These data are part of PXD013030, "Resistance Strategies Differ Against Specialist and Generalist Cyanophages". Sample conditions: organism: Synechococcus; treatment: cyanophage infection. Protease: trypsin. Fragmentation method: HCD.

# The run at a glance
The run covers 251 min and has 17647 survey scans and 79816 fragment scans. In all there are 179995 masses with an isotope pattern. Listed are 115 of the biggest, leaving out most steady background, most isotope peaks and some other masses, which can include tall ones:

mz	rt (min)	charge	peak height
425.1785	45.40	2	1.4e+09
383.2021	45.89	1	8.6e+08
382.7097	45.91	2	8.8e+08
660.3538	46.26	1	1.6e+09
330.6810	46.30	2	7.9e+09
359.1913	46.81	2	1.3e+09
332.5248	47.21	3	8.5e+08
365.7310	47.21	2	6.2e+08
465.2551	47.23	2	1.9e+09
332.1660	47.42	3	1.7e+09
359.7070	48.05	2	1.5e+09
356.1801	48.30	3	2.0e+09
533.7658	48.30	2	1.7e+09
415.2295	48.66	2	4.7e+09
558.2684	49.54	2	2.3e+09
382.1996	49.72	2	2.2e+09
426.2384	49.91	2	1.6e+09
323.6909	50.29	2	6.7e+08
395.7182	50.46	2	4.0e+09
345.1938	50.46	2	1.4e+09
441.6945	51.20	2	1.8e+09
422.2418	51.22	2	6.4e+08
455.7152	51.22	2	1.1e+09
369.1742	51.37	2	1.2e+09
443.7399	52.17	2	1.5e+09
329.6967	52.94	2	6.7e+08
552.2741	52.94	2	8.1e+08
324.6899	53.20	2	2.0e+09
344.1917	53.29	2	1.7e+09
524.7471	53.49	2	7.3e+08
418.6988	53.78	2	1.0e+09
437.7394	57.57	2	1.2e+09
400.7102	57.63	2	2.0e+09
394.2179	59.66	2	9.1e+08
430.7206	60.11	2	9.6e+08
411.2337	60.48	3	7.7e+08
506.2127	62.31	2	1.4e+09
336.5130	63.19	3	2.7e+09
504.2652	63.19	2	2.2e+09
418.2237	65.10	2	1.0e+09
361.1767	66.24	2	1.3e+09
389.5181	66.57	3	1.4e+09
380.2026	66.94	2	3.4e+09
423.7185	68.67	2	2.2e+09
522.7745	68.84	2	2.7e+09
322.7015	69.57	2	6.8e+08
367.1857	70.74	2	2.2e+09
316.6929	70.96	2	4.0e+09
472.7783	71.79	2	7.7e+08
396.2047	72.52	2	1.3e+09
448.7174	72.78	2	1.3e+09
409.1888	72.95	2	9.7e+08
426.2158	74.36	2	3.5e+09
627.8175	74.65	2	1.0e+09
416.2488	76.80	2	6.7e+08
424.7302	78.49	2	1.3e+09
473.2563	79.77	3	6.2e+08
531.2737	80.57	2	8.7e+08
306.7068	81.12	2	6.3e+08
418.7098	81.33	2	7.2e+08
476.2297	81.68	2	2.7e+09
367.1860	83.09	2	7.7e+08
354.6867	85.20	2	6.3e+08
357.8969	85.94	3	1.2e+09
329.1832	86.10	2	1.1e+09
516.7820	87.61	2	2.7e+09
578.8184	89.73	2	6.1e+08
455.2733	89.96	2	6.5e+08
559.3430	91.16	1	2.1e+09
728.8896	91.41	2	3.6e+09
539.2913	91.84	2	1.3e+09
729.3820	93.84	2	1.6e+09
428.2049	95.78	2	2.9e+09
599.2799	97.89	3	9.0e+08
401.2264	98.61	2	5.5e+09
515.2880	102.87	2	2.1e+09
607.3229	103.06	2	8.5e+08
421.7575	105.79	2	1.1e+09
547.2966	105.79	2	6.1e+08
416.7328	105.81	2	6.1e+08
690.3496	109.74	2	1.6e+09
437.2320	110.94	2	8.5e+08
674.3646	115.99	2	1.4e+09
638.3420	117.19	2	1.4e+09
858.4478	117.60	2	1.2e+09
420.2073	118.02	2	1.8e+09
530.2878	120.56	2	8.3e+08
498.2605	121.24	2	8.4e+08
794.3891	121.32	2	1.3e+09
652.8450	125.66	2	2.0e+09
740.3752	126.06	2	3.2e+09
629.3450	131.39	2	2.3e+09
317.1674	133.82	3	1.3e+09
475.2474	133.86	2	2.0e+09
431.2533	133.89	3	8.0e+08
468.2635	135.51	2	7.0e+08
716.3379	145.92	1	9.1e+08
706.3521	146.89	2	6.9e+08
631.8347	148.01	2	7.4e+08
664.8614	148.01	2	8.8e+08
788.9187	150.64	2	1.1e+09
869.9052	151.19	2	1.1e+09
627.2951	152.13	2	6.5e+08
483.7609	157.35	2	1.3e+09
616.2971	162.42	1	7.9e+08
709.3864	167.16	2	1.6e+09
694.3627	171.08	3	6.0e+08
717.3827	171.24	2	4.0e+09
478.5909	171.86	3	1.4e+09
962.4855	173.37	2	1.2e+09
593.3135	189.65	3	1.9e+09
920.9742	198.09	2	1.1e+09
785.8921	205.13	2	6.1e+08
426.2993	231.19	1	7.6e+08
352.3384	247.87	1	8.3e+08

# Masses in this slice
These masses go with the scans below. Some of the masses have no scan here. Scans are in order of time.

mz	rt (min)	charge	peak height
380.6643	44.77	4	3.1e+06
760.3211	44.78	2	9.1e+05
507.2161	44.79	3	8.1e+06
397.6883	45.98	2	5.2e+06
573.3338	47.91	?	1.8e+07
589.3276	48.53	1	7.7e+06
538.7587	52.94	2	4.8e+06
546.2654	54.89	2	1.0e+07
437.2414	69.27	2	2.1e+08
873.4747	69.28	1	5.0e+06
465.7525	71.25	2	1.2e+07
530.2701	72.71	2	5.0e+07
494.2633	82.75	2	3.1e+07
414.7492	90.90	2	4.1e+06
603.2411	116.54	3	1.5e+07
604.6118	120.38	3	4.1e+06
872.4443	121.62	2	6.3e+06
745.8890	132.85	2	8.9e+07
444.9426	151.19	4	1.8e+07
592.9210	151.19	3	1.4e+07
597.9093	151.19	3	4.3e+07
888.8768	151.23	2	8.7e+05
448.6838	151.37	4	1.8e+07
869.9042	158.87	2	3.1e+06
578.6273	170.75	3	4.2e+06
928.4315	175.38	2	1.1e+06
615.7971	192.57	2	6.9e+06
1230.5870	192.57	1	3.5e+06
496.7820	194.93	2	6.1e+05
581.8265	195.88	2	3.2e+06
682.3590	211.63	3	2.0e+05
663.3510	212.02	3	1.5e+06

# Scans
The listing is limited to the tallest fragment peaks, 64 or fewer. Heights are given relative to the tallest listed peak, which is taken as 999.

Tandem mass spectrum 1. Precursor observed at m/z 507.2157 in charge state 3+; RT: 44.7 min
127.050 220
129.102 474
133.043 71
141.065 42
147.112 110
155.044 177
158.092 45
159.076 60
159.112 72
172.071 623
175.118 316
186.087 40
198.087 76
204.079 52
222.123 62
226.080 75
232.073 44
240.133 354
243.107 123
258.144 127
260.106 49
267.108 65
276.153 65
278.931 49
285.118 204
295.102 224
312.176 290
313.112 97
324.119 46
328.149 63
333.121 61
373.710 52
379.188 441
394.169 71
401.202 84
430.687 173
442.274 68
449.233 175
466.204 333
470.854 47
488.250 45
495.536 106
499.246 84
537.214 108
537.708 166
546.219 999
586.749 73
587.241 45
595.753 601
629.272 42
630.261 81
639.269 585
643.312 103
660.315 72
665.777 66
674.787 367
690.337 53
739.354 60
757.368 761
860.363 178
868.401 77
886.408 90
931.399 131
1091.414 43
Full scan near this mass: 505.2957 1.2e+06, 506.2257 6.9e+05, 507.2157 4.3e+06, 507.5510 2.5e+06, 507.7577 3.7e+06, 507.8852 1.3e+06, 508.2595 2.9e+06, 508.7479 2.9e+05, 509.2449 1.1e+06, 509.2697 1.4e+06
Candidate: GNASVC(cam)AGC(cam)GHHHR, 0.99
Labelled peaks: 133.043 imm. C(cam); 141.065 internal-AS-18; 155.044 b2-17; 158.092 y1-17; 159.076 internal-AS; 172.071 b2; 175.118 y1; 186.087 internal-NA; 204.079 internal-C(cam)A-28; 226.080 b3-17; 232.073 internal-C(cam)A; 243.107 b3; 260.106 internal-VC(cam); 312.176 y2; 313.112 b4-17; 430.687 y7(2+); 449.233 y3; 466.204 y8(2+); 537.708 y9-17(2+); 546.219 y9(2+); 587.241 y10-17(2+); 595.753 y10(2+); 630.261 y11-18(2+); 639.269 y11(2+); 643.312 y5; 665.777 y12-18(2+); 674.787 y12(2+); 860.363 y7; 931.399 y8
Looks chimeric with: KEPPASEEK/2 at m/z 507.76, with 147.112 y1; 258.144 b2; 276.153 y2; 660.315 y6; 739.354 b7; 757.368 y7; 868.401 b8; 886.408 y8

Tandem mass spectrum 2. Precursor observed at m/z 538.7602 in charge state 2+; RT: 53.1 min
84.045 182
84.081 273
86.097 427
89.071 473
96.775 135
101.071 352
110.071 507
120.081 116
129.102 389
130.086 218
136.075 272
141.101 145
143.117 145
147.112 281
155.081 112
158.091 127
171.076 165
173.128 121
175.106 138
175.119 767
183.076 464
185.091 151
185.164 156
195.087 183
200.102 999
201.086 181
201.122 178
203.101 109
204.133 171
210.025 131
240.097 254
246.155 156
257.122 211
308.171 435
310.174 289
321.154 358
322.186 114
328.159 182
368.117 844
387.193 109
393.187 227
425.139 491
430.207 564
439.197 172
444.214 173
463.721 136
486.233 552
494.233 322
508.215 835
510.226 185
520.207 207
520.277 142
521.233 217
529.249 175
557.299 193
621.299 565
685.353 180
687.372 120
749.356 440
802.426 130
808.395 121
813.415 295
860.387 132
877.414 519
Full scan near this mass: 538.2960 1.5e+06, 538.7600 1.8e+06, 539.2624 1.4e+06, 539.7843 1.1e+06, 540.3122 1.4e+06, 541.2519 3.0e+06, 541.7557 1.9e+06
Candidate: AQQQLN(deam)M(ox)AR, 0.99
Labelled peaks: 84.045 imm. Q-17; 86.097 imm. L/I; 101.071 imm. Q; 158.091 y1-17; 175.119 y1; 183.076 b2-17; 200.102 b2; 246.155 y2; 328.159 b3; 393.187 y3; 444.214 y4-64; 508.215 y4; 557.299 y5-64; 621.299 y5; 685.353 y6-64; 749.356 y6; 813.415 y7-64; 860.387 y7-17; 877.414 y7

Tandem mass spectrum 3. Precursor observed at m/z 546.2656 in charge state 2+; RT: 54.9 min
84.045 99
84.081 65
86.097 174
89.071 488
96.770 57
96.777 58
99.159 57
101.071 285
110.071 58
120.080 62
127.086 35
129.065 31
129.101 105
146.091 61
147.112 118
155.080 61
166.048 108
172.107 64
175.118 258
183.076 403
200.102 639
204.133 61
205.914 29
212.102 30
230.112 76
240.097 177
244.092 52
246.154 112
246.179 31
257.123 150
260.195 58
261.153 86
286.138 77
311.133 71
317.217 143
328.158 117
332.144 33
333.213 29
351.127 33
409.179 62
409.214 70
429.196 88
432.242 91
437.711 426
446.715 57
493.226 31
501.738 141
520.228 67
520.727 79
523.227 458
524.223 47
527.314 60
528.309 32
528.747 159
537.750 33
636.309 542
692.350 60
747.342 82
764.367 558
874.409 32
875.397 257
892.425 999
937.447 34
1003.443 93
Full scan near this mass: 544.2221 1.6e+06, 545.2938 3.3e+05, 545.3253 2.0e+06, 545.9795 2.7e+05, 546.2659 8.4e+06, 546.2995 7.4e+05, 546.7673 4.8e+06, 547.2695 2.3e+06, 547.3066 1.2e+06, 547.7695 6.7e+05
Relative to scan 2, this peptide measures about 15.01 Da heavier. The peaks in common include scan 2's b2, b3, y1 and y2. Moved by the same mass: scan 2's y4 to 523.227, y5 to 636.309, y6 to 764.367, y7 to 892.425.
Candidate: AQQQLNM(diox)AR, 0.90
Labelled peaks: 84.045 imm. Q-17; 86.097 imm. L/I; 101.071 imm. Q; 172.107 a2; 175.118 y1; 183.076 b2-17; 200.102 b2; 246.154 y2; 257.123 internal-QQ; 311.133 b3-17; 328.158 b3; 409.179 y3; 446.715 y7(2+); 523.227 y4; 537.750 prec-17(2+); 636.309 y5; 747.342 y6-17; 764.367 y6; 875.397 y7-17; 892.425 y7

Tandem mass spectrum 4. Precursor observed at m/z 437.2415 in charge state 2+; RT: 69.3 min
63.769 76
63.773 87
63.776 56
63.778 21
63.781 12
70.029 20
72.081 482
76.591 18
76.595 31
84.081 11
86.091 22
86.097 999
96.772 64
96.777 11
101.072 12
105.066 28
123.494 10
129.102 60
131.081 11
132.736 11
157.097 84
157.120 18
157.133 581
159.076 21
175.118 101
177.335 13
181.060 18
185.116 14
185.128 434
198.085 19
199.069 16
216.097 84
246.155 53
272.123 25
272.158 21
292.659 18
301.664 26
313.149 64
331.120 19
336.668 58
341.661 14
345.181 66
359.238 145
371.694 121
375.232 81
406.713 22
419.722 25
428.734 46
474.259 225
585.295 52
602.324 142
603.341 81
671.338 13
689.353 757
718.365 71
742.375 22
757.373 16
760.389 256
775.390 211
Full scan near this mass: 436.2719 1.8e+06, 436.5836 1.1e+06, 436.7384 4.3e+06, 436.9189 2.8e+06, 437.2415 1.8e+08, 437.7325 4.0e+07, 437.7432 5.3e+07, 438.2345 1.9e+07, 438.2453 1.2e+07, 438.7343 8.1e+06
Candidate: LASQDLAR, 0.99
Labelled peaks: 86.097 imm. L/I; 101.072 imm. Q; 131.081 internal-AS-28; 157.133 a2; 159.076 internal-AS; 175.118 y1; 185.128 b2; 198.085 internal-SQ-18; 216.097 internal-SQ; 246.155 y2; 272.158 b3; 292.659 y5-18(2+); 301.664 y5(2+); 331.120 internal-SQD; 336.668 y6-17(2+); 345.181 y6(2+); 359.238 y3; 371.694 y7-18(2+); 474.259 y4; 585.295 y5-17; 602.324 y5; 671.338 y6-18; 689.353 y6; 742.375 y7-18; 760.389 y7
Looks chimeric with: VGDEVTVR/2 at m/z 437.73, with 157.097 b2; 272.123 b3; 375.232 y3; 603.341 y5; 718.365 y6; 775.390 y7

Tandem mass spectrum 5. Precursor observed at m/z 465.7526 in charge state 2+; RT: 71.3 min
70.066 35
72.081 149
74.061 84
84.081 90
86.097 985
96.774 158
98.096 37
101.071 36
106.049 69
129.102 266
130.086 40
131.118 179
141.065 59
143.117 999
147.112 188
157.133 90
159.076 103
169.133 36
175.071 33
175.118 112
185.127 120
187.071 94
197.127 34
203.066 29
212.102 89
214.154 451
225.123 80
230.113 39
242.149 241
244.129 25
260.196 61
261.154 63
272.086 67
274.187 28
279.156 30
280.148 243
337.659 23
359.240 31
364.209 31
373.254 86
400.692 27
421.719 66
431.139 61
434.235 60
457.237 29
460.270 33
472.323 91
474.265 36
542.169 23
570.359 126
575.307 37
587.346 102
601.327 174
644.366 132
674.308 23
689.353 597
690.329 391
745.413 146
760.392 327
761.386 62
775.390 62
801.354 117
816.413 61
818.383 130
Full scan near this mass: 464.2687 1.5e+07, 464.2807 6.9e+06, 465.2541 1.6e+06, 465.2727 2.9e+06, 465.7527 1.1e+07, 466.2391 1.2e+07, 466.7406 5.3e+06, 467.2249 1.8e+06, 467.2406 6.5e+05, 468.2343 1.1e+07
Against scan 4, the neutral mass is about 57.02 Da heavier. Recurring here: scan 4's y1, y3, y4, y6 and y7. Shifted by that mass: scan 4's b2 to 242.149.
Candidate: (cam)-LASQDLAR, 0.85
Labelled peaks: 86.097 imm. L/I; 101.071 imm. Q; 141.065 internal-AS-18; 143.117 a1; 157.133 internal-LA-28; 159.076 internal-AS; 175.118 y1; 185.127 internal-LA; 214.154 a2; 242.149 b2; 359.240 y3; 457.237 b4; 474.265 y4; 689.353 y6; 760.392 y7

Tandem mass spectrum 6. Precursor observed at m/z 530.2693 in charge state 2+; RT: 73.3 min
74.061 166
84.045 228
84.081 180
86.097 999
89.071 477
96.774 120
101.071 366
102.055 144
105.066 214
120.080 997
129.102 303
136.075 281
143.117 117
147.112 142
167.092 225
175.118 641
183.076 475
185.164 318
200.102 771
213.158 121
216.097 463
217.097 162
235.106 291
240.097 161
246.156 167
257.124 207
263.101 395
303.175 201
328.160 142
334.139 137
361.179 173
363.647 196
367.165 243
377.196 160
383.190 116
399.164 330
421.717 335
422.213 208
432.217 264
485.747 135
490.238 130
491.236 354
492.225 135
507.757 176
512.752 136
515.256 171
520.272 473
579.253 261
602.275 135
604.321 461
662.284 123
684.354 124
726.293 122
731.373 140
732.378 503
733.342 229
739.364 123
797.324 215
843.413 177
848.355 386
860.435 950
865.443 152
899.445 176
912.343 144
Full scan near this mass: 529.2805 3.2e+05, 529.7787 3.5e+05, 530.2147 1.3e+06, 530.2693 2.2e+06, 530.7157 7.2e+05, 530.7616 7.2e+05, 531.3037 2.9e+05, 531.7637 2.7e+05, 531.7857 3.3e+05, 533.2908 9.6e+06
Compared with scan 3, the neutral mass is about 31.99 Da lighter. Shared peaks include scan 3's b2, b3, y1 and y2. Moved by the same mass: that scan's y3 to 377.196, y4 to 491.236, y5 to 604.321, y6 to 732.378, y7 to 860.435.
Candidate: AQQQLNMAR, 0.99
Labelled peaks: 84.045 imm. Q-17; 86.097 imm. L/I; 101.071 imm. Q; 175.118 y1; 183.076 b2-17; 200.102 b2; 246.156 y2; 328.160 b3; 377.196 y3; 422.213 y7-17(2+); 491.236 y4; 604.321 y5; 732.378 y6; 843.413 y7-17; 860.435 y7
Looks chimeric with: FDAM(ox)M(ox)AADR/2 at m/z 530.21, with 263.101 b2; 334.139 b3; 361.179 y3; 432.217 y4; 579.253 y5; 726.293 y6; 797.324 y7

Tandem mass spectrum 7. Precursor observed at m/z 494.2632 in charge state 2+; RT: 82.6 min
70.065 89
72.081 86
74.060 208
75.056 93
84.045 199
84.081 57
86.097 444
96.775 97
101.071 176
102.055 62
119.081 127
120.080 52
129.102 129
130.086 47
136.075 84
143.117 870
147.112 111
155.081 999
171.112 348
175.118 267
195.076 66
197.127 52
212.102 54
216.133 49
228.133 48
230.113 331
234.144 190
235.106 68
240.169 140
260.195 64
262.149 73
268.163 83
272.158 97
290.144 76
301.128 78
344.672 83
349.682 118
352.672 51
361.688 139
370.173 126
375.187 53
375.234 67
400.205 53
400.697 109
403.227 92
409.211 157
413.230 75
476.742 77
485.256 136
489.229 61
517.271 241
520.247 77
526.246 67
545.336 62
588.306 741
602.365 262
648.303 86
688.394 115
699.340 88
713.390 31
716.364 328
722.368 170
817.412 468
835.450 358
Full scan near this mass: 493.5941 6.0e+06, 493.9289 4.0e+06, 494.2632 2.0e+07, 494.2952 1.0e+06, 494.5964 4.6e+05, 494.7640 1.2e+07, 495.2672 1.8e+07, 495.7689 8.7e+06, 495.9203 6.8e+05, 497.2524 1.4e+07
Candidate: GITQANLDR, 0.99
Labelled peaks: 74.060 imm. T; 84.045 imm. Q-17; 86.097 imm. L/I; 101.071 imm. Q; 143.117 a2; 171.112 b2; 175.118 y1; 212.102 internal-TQ-18; 228.133 internal-NL; 230.113 internal-TQ; 272.158 b3; 290.144 y2; 349.682 y6-18(2+); 400.205 y7-18(2+); 400.697 y7-17(2+); 403.227 y3; 409.211 y7(2+); 485.256 prec-18(2+); 517.271 y4; 588.306 y5; 699.340 y6-17; 716.364 y6; 817.412 y7

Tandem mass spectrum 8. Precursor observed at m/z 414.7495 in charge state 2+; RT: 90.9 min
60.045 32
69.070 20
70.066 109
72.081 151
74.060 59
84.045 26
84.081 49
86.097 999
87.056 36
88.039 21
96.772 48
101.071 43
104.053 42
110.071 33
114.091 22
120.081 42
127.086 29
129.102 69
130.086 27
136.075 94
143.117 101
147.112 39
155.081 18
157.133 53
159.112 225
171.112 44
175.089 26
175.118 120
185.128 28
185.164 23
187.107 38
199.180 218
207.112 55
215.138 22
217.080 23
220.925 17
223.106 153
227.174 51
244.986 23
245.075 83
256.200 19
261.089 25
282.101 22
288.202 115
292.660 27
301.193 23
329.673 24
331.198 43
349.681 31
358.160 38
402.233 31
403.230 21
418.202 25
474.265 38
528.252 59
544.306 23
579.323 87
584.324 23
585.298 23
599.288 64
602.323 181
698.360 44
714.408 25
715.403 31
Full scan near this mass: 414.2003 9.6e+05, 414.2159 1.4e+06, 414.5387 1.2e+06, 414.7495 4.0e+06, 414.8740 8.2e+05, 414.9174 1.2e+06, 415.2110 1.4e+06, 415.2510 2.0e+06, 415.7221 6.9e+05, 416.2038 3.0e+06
Candidate: IIQADLR, 0.99
Labelled peaks: 84.045 imm. Q-17; 86.097 imm. L/I; 88.039 imm. D; 101.071 imm. Q; 175.118 y1; 199.180 a2; 227.174 b2; 288.202 y2; 292.660 y5-18(2+); 403.230 y3; 474.265 y4; 585.298 y5-17; 602.323 y5; 715.403 y6

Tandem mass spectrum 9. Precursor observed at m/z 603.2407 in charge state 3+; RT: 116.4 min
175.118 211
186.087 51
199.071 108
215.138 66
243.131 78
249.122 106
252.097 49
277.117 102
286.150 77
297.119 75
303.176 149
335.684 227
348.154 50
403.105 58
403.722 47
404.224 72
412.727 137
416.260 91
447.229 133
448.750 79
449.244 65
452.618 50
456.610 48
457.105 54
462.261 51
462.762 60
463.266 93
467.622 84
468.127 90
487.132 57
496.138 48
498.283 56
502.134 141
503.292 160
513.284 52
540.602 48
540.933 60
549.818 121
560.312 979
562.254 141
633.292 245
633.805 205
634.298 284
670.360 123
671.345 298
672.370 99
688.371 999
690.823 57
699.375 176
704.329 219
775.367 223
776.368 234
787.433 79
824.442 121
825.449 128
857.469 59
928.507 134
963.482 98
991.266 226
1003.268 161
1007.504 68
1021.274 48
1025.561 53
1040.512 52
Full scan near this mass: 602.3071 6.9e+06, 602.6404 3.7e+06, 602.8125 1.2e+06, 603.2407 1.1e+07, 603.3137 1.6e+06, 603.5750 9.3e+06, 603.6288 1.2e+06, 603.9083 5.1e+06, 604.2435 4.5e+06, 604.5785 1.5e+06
Candidate: FPSASDM(ox)ESVQGSIQR, carrying an iron(III) ion in place of three protons (+52.911 Da) at an undetermined site, 0.35
Labelled peaks: 175.118 y1; 186.087 internal-QG; 286.150 y2-17; 303.176 y2; 335.684 y6-18(2+); 416.260 y3; 503.292 y4; 560.312 y5; 670.360 y6-18; 671.345 y6-17; 688.371 y6; 787.433 y7; 1003.268 b9-18; 1021.274 b9

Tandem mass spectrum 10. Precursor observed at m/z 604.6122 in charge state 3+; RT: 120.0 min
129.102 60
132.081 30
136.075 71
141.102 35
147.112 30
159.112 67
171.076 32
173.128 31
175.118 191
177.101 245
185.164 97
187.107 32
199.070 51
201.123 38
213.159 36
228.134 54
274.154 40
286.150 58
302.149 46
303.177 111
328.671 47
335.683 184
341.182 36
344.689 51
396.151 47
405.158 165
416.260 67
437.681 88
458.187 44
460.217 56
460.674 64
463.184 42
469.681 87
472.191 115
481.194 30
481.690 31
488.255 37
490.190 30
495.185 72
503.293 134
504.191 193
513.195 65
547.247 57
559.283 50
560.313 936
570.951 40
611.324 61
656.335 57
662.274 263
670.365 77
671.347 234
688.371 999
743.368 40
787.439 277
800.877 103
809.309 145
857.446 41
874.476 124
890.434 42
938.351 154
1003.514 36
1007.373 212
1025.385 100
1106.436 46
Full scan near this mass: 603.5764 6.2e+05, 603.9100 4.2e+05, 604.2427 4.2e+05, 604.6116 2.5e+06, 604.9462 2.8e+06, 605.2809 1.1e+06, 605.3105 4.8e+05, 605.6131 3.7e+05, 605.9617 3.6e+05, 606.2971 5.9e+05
Candidate: (cam)-FPSASDM(ox)ESVQGSIQR, 0.55
Labelled peaks: 159.112 internal-SV-28; 173.128 internal-SI-28; 175.118 y1; 177.101 a1; 187.107 internal-SV; 201.123 internal-SI; 228.134 internal-VQ; 274.154 a2; 286.150 y2-17; 302.149 b2; 303.177 y2; 335.683 y6-18(2+); 344.689 y6(2+); 416.260 y3; 458.187 internal-PSASD; 460.217 b4; 463.184 internal-M(ox)ESV; 503.293 y4; 547.247 b5; 560.313 y5; 662.274 b6; 670.365 y6-18; 671.347 y6-17; 688.371 y6; 787.439 y7; 809.309 b7; 857.446 y8-17; 874.476 y8; 938.351 b8; 1003.514 y9; 1007.373 b9-18; 1025.385 b9; 1106.436 b10-18

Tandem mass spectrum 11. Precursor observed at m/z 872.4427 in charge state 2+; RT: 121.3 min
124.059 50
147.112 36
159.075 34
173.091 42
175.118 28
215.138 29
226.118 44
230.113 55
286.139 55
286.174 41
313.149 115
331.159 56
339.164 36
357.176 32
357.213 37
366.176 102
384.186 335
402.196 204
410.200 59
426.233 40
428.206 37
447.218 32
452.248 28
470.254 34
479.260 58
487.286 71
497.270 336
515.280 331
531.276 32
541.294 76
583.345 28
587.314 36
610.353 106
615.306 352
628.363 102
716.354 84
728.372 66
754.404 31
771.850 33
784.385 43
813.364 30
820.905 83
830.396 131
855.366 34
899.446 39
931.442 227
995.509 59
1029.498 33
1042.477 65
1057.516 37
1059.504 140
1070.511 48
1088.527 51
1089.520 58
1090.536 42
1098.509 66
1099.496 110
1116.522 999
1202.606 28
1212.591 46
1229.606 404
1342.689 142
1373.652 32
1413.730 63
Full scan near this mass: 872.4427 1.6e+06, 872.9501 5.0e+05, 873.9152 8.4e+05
Candidate: not identified

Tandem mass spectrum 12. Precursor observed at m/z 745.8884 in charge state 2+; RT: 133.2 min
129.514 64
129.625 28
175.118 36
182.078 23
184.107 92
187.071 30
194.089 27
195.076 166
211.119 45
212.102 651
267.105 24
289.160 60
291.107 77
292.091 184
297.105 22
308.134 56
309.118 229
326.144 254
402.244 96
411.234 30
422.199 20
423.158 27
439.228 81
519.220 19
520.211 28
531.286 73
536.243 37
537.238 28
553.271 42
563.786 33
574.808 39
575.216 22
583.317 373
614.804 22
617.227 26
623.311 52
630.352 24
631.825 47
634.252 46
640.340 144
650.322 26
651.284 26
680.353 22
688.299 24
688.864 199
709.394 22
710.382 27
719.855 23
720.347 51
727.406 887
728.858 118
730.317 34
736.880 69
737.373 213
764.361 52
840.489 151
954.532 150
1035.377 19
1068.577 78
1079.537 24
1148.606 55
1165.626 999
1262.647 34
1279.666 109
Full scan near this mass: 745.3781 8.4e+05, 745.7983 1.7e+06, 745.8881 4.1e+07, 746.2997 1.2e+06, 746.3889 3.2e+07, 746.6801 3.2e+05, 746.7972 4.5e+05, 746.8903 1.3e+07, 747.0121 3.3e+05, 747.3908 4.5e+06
Candidate: NPNPNNLPVELNR, 0.99
Labelled peaks: 175.118 y1; 184.107 a2; 194.089 b2-18; 195.076 b2-17; 212.102 b2; 289.160 y2; 308.134 b3-18; 309.118 b3-17; 326.144 b3; 402.244 y3; 439.228 internal-PNNL; 520.211 b5-17; 531.286 y4; 537.238 b5; 574.808 y10-17(2+); 583.317 y10(2+); 630.352 y5; 631.825 y11-17(2+); 634.252 b6-17; 640.340 y11(2+); 650.322 internal-PNPNNL; 651.284 b6; 680.353 y12-17(2+); 688.864 y12(2+); 709.394 y6-18; 710.382 y6-17; 727.406 y6; 736.880 prec-18(2+); 737.373 prec-17(2+); 764.361 b7; 840.489 y7; 954.532 y8; 1068.577 y9; 1148.606 y10-17; 1165.626 y10; 1262.647 y11-17; 1279.666 y11

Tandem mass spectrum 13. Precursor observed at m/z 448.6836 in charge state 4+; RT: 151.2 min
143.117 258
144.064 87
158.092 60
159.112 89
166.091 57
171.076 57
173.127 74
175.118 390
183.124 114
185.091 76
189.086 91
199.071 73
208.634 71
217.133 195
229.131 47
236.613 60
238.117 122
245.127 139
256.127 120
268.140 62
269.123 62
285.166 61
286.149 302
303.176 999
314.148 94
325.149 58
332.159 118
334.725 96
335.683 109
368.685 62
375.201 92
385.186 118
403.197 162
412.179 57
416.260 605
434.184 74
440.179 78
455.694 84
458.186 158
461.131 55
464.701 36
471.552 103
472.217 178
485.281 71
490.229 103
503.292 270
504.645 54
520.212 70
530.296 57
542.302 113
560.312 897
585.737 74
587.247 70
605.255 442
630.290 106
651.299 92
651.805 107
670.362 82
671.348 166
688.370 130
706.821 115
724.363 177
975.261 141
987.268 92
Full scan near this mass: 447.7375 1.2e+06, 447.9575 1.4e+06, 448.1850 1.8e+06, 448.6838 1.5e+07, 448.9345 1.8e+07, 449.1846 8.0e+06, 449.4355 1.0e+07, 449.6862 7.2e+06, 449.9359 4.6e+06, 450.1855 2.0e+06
Candidate: FPSASDMESVQGSIQR, carrying an iron(III) ion in place of three protons (+52.911 Da) at an undetermined site, 0.90
Labelled peaks: 158.092 y1-17; 175.118 y1; 185.091 internal-PS; 208.634 y3(2+); 217.133 a2; 238.117 internal-PSA-18; 245.127 b2; 256.127 internal-PSA; 285.166 y2-18; 286.149 y2-17; 303.176 y2; 314.148 b3-18; 332.159 b3; 335.683 y6-18(2+); 375.201 a4; 385.186 b4-18; 403.197 b4; 416.260 y3; 472.217 b5-18; 485.281 y4-18; 490.229 b5; 503.292 y4; 542.302 y5-18; 560.312 y5; 670.362 y6-18; 671.348 y6-17; 688.370 y6; 987.268 b9-18

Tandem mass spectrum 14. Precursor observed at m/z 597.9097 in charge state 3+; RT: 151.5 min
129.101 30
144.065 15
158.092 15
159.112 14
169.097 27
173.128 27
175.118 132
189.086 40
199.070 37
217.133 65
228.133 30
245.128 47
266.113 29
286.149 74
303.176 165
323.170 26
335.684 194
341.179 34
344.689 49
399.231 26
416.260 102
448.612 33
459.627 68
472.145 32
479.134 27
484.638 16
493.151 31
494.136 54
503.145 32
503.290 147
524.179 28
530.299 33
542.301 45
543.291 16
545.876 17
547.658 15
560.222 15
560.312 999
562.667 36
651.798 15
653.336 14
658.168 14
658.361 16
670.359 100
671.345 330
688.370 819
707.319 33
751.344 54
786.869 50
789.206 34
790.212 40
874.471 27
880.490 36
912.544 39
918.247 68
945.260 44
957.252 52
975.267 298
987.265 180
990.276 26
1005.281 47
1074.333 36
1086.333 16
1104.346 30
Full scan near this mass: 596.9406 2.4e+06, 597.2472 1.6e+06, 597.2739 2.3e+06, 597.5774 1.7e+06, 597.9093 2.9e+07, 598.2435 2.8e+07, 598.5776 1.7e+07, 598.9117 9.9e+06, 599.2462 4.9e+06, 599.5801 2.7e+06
The same neutral mass as scan 13, at another charge and at about the same time. Recurring here: that scan's b2, y1, y2, y3, y4, y5 and y6.
Candidate: FPSASDMESVQGSIQR plus an iron(III) ion in place of three protons (+52.911 Da), site not determined, 0.90
Labelled peaks: 158.092 y1-17; 175.118 y1; 217.133 a2; 228.133 internal-VQ; 245.128 b2; 286.149 y2-17; 303.176 y2; 335.684 y6-18(2+); 344.689 y6(2+); 399.231 y3-17; 416.260 y3; 503.290 y4; 542.301 y5-18; 543.291 y5-17; 560.312 y5; 658.168 b6; 670.359 y6-18; 671.345 y6-17; 688.370 y6; 789.206 b7; 874.471 y8; 918.247 b8; 987.265 b9-18; 1005.281 b9; 1086.333 b10-18; 1104.346 b10

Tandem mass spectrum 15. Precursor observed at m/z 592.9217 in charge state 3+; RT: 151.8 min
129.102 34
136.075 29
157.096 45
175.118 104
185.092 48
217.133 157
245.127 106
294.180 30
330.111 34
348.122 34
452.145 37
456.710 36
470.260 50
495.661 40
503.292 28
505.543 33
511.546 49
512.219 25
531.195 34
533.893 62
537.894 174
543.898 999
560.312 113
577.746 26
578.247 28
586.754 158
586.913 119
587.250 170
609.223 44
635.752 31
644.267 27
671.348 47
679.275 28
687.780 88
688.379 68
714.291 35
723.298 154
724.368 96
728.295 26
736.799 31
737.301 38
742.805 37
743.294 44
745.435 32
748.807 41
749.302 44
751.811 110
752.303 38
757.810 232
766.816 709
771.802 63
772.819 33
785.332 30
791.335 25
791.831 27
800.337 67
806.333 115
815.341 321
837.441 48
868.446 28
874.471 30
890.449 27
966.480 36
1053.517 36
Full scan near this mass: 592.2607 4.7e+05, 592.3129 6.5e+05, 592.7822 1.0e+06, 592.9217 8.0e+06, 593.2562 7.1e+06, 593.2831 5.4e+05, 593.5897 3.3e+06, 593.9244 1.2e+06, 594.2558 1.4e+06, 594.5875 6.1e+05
Compared with scan 13, this peptide measures about 14.96 Da lighter. The peaks in common include scan 13's b2, y1, y4 and y5.
Candidate: FPSASDMESVQGSIQR + a calcium ion in place of two protons (+37.947 Da) (site open), 0.90
Labelled peaks: 157.096 internal-PS-28; 175.118 y1; 185.092 internal-PS; 217.133 a2; 245.127 b2; 503.292 y4; 511.546 y14(3+); 543.898 y15(3+); 560.312 y5; 577.746 y10-18(2+); 578.247 y10-18(2+) 13C; 586.754 y10(2+); 586.913 prec-18(3+); 587.250 prec-17(3+); 635.752 y11-17(2+); 644.267 y11(2+); 671.348 y6-17; 679.275 y12-17(2+); 687.780 y12(2+); 714.291 y13-18(2+); 723.298 y13(2+); 757.810 y14-18(2+); 766.816 y14(2+); 806.333 y15-18(2+); 815.341 y15(2+); 874.471 y8

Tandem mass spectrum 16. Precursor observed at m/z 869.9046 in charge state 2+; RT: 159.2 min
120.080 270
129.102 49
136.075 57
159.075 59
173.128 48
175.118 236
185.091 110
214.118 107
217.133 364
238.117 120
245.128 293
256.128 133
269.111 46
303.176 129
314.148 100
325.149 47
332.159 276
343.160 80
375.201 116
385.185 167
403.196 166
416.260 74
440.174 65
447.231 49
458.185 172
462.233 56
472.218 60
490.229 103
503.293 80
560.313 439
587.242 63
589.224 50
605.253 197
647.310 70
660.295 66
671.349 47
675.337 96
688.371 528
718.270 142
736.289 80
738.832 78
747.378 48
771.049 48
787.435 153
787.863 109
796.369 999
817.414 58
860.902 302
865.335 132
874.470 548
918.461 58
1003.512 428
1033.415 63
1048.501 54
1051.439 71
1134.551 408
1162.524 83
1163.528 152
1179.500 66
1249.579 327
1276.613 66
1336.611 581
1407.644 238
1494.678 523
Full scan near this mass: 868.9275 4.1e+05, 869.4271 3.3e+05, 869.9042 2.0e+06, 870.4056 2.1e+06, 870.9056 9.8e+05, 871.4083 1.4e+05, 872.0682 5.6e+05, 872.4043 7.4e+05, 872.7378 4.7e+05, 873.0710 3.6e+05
Against scan 15, the neutral mass is about 37.95 Da lighter. Shared peaks include scan 15's b2, y1, y4, y5 and y8. Moved by the same mass, divided by the ion's charge: scan 15's y15(2+) to 796.369.
Candidate: FPSASDMESVQGSIQR, 0.99
Labelled peaks: 120.080 imm. F; 159.075 internal-SA; 175.118 y1; 185.091 internal-PS; 217.133 a2; 238.117 internal-PSA-18; 245.128 b2; 256.128 internal-PSA; 303.176 y2; 314.148 b3-18; 332.159 b3; 343.160 internal-PSAS; 375.201 a4; 385.185 b4-18; 403.196 b4; 416.260 y3; 458.185 internal-PSASD; 462.233 a5; 472.218 b5-18; 490.229 b5; 503.293 y4; 560.313 y5; 587.242 b6-18; 589.224 internal-PSASDM; 605.253 b6; 660.295 y12-17(2+); 671.349 y6-17; 688.371 y6; 736.289 b7; 738.832 y14-18(2+); 787.435 y7; 787.863 y15-17(2+); 796.369 y15(2+); 860.902 prec-18(2+); 865.335 b8; 874.470 y8; 1003.512 y9; 1051.439 b10; 1134.551 y10; 1179.500 b11; 1249.579 y11; 1336.611 y12; 1407.644 y13; 1494.678 y14

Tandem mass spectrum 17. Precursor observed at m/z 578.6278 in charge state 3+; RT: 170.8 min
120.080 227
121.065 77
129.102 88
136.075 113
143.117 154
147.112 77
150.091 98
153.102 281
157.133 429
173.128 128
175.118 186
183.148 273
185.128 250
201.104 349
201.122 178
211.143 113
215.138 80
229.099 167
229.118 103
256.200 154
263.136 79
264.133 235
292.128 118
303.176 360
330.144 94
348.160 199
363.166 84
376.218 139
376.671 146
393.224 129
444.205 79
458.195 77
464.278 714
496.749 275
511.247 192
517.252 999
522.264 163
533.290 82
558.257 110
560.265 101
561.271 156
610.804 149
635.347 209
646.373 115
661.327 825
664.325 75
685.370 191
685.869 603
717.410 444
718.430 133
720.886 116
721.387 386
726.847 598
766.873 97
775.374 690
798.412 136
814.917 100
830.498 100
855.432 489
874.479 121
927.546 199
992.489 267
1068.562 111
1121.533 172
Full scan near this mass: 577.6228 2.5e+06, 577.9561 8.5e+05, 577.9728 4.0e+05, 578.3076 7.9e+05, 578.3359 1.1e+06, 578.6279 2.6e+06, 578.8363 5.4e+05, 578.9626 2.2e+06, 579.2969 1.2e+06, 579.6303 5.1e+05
Candidate: LAPMTVEHGYLEFAR, 0.99
Labelled peaks: 120.080 imm. F; 136.075 imm. Y; 157.133 a2; 175.118 y1; 185.128 b2; 330.144 internal-PMT; 393.224 y3; 496.749 y8(2+); 517.252 y13(3+); 522.264 y4; 558.257 internal-PMTVE; 561.271 y9(2+); 610.804 y10(2+); 635.347 y5; 661.327 y11(2+); 726.847 y12(2+); 775.374 y13(2+); 798.412 y6; 855.432 y7; 992.489 y8; 1121.533 y9

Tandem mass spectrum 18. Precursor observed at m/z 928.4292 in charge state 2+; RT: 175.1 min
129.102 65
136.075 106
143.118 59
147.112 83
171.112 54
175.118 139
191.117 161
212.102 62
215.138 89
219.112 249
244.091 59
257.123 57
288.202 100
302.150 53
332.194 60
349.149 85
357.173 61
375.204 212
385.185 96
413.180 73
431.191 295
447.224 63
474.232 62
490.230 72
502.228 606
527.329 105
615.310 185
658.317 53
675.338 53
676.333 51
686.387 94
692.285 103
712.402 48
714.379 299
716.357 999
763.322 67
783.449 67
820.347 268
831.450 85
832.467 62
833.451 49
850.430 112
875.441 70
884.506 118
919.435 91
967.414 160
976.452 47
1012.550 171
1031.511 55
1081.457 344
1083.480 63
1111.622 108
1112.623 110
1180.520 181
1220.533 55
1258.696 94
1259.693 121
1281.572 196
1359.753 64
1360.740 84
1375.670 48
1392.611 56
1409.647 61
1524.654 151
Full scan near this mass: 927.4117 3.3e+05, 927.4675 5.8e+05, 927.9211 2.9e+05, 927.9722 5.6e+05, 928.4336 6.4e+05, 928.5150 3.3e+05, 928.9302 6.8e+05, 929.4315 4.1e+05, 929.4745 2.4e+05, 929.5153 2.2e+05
Candidate: AFIDQTVNFGASDDPMK, 0.99
Labelled peaks: 129.102 y1-18; 147.112 y1; 191.117 a2; 219.112 b2; 332.194 b3; 357.173 internal-IDQ; 375.204 y3; 447.224 b4; 490.230 y4; 658.317 b6-18; 676.333 b6; 692.285 y6; 763.322 y7; 820.347 y8; 967.414 y9; 1081.457 y10; 1180.520 y11; 1281.572 y12; 1392.611 y13-17; 1409.647 y13; 1524.654 y14

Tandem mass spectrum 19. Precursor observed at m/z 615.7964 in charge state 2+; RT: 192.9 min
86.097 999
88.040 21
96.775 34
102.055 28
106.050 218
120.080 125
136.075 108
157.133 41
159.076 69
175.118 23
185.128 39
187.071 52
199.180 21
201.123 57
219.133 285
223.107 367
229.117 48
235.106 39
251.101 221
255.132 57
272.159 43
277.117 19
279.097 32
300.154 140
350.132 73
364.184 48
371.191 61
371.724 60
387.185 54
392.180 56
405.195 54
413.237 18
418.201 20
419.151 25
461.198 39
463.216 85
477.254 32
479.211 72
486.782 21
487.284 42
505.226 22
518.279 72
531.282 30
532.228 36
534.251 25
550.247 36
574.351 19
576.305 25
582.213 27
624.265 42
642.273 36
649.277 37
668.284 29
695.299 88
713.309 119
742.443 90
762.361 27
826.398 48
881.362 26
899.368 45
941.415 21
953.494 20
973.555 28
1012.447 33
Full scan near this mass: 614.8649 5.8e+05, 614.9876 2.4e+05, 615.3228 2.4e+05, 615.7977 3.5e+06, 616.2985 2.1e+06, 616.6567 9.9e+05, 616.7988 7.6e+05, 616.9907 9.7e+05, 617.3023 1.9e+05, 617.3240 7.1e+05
Candidate: SYLDYAIN(deam)ALS, 0.99
Labelled peaks: 86.097 imm. L/I; 88.040 y1-18; 106.050 y1; 136.075 imm. Y; 157.133 internal-AI-28; 159.076 internal-N(deam)A-28; 185.128 internal-AI; 187.071 internal-N(deam)A; 201.123 y2-18; 219.133 y2; 223.107 a2; 229.117 internal-LD; 235.106 internal-YA; 251.101 b2; 272.159 y3-18; 279.097 internal-DY; 300.154 internal-AIN(deam); 350.132 internal-DYA; 364.184 b3; 371.191 internal-AIN(deam)A; 387.185 y4-18; 392.180 internal-YLD; 405.195 y4; 413.237 internal-IN(deam)AL; 461.198 b4-18; 463.216 internal-LDYA; 479.211 b4; 518.279 y5; 624.265 b5-18; 642.273 b5; 695.299 b6-18; 713.309 b6; 826.398 b7; 941.415 b8; 1012.447 b9

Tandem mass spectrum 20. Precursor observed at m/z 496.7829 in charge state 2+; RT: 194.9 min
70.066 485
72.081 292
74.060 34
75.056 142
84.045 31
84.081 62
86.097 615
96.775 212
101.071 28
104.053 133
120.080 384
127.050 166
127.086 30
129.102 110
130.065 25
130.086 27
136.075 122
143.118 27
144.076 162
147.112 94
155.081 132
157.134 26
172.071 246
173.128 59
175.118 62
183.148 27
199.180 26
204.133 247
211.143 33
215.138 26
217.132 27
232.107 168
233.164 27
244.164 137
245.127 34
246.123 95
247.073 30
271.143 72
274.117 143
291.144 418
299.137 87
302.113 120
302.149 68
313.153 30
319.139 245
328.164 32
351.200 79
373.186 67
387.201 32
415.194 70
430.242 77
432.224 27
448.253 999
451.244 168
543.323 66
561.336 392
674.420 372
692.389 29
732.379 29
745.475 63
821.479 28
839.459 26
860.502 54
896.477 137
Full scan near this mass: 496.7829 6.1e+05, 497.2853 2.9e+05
Candidate: (cam)-NFLLPFGK, 0.75
Labelled peaks: 70.066 imm. P; 84.081 imm. K-17; 86.097 imm. L/I; 120.080 imm. F; 129.102 y1-18; 130.086 y1-17; 144.076 a1; 147.112 y1; 172.071 b1; 183.148 internal-LP-28; 204.133 y2; 211.143 internal-LP; 217.132 internal-PF-28; 245.127 internal-PF; 291.144 a2; 302.113 b2-17; 302.149 internal-PFG; 319.139 b2; 351.200 y3; 415.194 b3-17; 430.242 y4-18; 432.224 b3; 448.253 y4; 561.336 y5; 674.420 y6

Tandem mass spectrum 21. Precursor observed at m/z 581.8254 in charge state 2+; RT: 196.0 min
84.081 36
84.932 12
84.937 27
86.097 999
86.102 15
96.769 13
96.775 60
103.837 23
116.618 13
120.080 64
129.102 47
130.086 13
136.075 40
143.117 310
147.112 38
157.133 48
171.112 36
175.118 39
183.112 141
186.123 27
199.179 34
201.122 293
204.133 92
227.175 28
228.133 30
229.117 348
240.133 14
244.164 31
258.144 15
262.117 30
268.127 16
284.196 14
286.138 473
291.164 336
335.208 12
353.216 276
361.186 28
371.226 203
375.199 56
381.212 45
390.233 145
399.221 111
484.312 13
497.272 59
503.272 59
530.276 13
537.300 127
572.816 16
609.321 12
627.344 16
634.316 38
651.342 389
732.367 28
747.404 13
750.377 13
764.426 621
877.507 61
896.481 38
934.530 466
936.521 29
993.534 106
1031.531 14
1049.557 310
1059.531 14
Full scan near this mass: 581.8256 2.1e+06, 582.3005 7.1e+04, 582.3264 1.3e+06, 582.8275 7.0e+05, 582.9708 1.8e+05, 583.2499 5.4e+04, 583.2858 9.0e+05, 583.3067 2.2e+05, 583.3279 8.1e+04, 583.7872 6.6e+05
Candidate: LDGLLNFVSGK, 0.99
Labelled peaks: 84.081 imm. K-17; 86.097 imm. L/I; 120.080 imm. F; 129.102 y1-18; 130.086 y1-17; 143.117 internal-GL-28; 147.112 y1; 171.112 internal-GL; 186.123 y2-18; 199.179 internal-LL-28; 201.122 a2; 204.133 y2; 227.175 internal-LL; 228.133 internal-LN; 229.117 b2; 258.144 a3; 262.117 internal-NF; 268.127 b3-18; 284.196 internal-GLL; 286.138 b3; 291.164 y3; 361.186 internal-NFV; 371.226 a4; 375.199 internal-LNF; 381.212 b4-18; 390.233 y4; 399.221 b4; 537.300 y5; 572.816 prec-18(2+); 609.321 b6-17; 634.316 y6-17; 651.342 y6; 747.404 y7-17; 764.426 y7; 877.507 y8; 934.530 y9; 1049.557 y10

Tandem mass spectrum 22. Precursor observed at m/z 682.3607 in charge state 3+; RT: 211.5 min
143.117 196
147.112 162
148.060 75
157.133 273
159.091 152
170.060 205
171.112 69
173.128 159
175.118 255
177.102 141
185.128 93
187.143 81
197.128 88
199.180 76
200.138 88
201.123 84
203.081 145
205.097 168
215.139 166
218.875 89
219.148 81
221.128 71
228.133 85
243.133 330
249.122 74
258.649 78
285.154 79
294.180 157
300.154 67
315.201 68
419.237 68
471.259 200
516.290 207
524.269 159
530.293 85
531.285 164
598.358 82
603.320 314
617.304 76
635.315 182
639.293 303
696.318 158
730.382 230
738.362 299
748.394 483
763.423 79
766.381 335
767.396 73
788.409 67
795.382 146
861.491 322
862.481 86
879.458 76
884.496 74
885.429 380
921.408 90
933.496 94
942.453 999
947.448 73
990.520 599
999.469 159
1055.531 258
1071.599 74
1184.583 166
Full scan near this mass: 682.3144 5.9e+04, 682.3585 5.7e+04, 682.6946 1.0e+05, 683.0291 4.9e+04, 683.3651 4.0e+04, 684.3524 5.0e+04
Candidate: (cam)-KAYQSLLELGFVDTEFK, 0.45; or K(cam)AYQSLLELGFVDTEFK, 0.15
Labelled peaks for the first candidate: 143.117 internal-LG-28; 147.112 y1; 171.112 internal-LG; 173.128 internal-SL-28; 177.102 internal-GF-28; 201.123 internal-SL; 205.097 internal-GF; 215.139 internal-LE-28; 243.133 internal-LE; 294.180 y2; 300.154 internal-ELG; 524.269 y4; 617.304 b5-18; 635.315 b5; 639.293 y5; 730.382 b6-18; 738.362 y6; 748.394 b6; 885.429 y7; 942.453 y8; 990.520 b8; 1055.531 y9; 1184.583 y10

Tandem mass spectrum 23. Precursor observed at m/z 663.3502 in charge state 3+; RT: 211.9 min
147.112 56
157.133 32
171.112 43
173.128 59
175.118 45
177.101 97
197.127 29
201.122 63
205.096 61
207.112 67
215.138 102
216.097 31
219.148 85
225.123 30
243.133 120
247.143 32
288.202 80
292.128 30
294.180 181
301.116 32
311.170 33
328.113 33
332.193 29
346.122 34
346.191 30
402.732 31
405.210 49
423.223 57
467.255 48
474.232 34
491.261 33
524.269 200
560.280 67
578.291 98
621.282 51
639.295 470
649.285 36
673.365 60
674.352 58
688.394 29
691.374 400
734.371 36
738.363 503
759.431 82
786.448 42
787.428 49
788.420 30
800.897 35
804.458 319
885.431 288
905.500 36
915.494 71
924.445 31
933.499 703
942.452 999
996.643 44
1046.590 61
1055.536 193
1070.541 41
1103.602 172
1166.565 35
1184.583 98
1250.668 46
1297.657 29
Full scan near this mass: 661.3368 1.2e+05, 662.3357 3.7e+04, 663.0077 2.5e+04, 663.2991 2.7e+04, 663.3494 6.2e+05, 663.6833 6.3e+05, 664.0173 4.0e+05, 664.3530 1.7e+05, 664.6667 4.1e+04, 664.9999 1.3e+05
Candidate: KAYQSLLELGFVDTEFK, 0.99
Labelled peaks: 147.112 y1; 171.112 internal-LG; 173.128 internal-SL-28; 177.101 internal-GF-28; 201.122 internal-SL; 205.096 internal-GF; 215.138 internal-LE-28; 216.097 internal-QS; 219.148 internal-FV-28; 225.123 internal-LE-18; 243.133 internal-LE; 247.143 internal-FV; 292.128 internal-YQ; 294.180 y2; 328.113 internal-DTE-18; 346.122 internal-DTE; 346.191 b6(2+); 402.732 b7(2+); 405.210 y3-18; 423.223 y3; 467.255 b8(2+); 474.232 b4-17; 491.261 b4; 524.269 y4; 560.280 b5-18; 578.291 b5; 621.282 y5-18; 639.295 y5; 673.365 b6-18; 674.352 b6-17; 691.374 b6; 738.363 y6; 786.448 b7-18; 787.428 b7-17; 804.458 b7; 885.431 y7; 905.500 a8; 915.494 b8-18; 924.445 y8-18; 933.499 b8; 942.452 y8; 1046.590 b9; 1055.536 y9; 1103.602 b10; 1166.565 y10-18; 1184.583 y10; 1250.668 b11; 1297.657 y11

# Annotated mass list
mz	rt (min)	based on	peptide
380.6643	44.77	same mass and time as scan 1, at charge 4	GNASVC(cam)AGC(cam)GHHHR
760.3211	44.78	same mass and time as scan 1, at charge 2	GNASVC(cam)AGC(cam)GHHHR
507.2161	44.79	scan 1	GNASVC(cam)AGC(cam)GHHHR
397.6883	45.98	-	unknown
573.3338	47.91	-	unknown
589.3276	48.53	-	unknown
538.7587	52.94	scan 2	AQQQLN(deam)M(ox)AR
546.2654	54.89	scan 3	AQQQLNM(diox)AR
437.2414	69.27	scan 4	LASQDLAR
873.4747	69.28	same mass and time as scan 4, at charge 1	LASQDLAR
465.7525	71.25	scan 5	(cam)-LASQDLAR
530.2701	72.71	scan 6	AQQQLNMAR
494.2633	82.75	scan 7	GITQANLDR
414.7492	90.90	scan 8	IIQADLR
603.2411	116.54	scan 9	FPSASDM(ox)ESVQGSIQR, carrying an iron(III) ion in place of three protons (+52.911 Da) at an undetermined site (only a guess)
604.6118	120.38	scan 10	(cam)-FPSASDM(ox)ESVQGSIQR (uncertain)
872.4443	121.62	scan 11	unknown
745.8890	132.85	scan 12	NPNPNNLPVELNR
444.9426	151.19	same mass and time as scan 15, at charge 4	FPSASDMESVQGSIQR with a calcium ion in place of two protons (+37.947 Da) (unlocalised)
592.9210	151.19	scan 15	FPSASDMESVQGSIQR and a calcium ion in place of two protons (+37.947 Da), position not fixed by the fragments
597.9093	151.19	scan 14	FPSASDMESVQGSIQR, carrying an iron(III) ion in place of three protons (+52.911 Da) at an undetermined site
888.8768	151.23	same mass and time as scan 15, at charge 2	FPSASDMESVQGSIQR and a calcium ion in place of two protons (+37.947 Da), position not fixed by the fragments
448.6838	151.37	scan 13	FPSASDMESVQGSIQR + an iron(III) ion in place of three protons (+52.911 Da) (site open)
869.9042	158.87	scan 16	FPSASDMESVQGSIQR
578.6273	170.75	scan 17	LAPMTVEHGYLEFAR
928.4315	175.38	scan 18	AFIDQTVNFGASDDPMK
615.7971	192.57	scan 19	SYLDYAIN(deam)ALS
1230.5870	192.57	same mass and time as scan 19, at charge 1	SYLDYAIN(deam)ALS
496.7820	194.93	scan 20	(cam)-NFLLPFGK (uncertain)
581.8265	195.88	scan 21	LDGLLNFVSGK
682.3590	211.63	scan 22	(cam)-KAYQSLLELGFVDTEFK (only a guess)
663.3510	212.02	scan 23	KAYQSLLELGFVDTEFK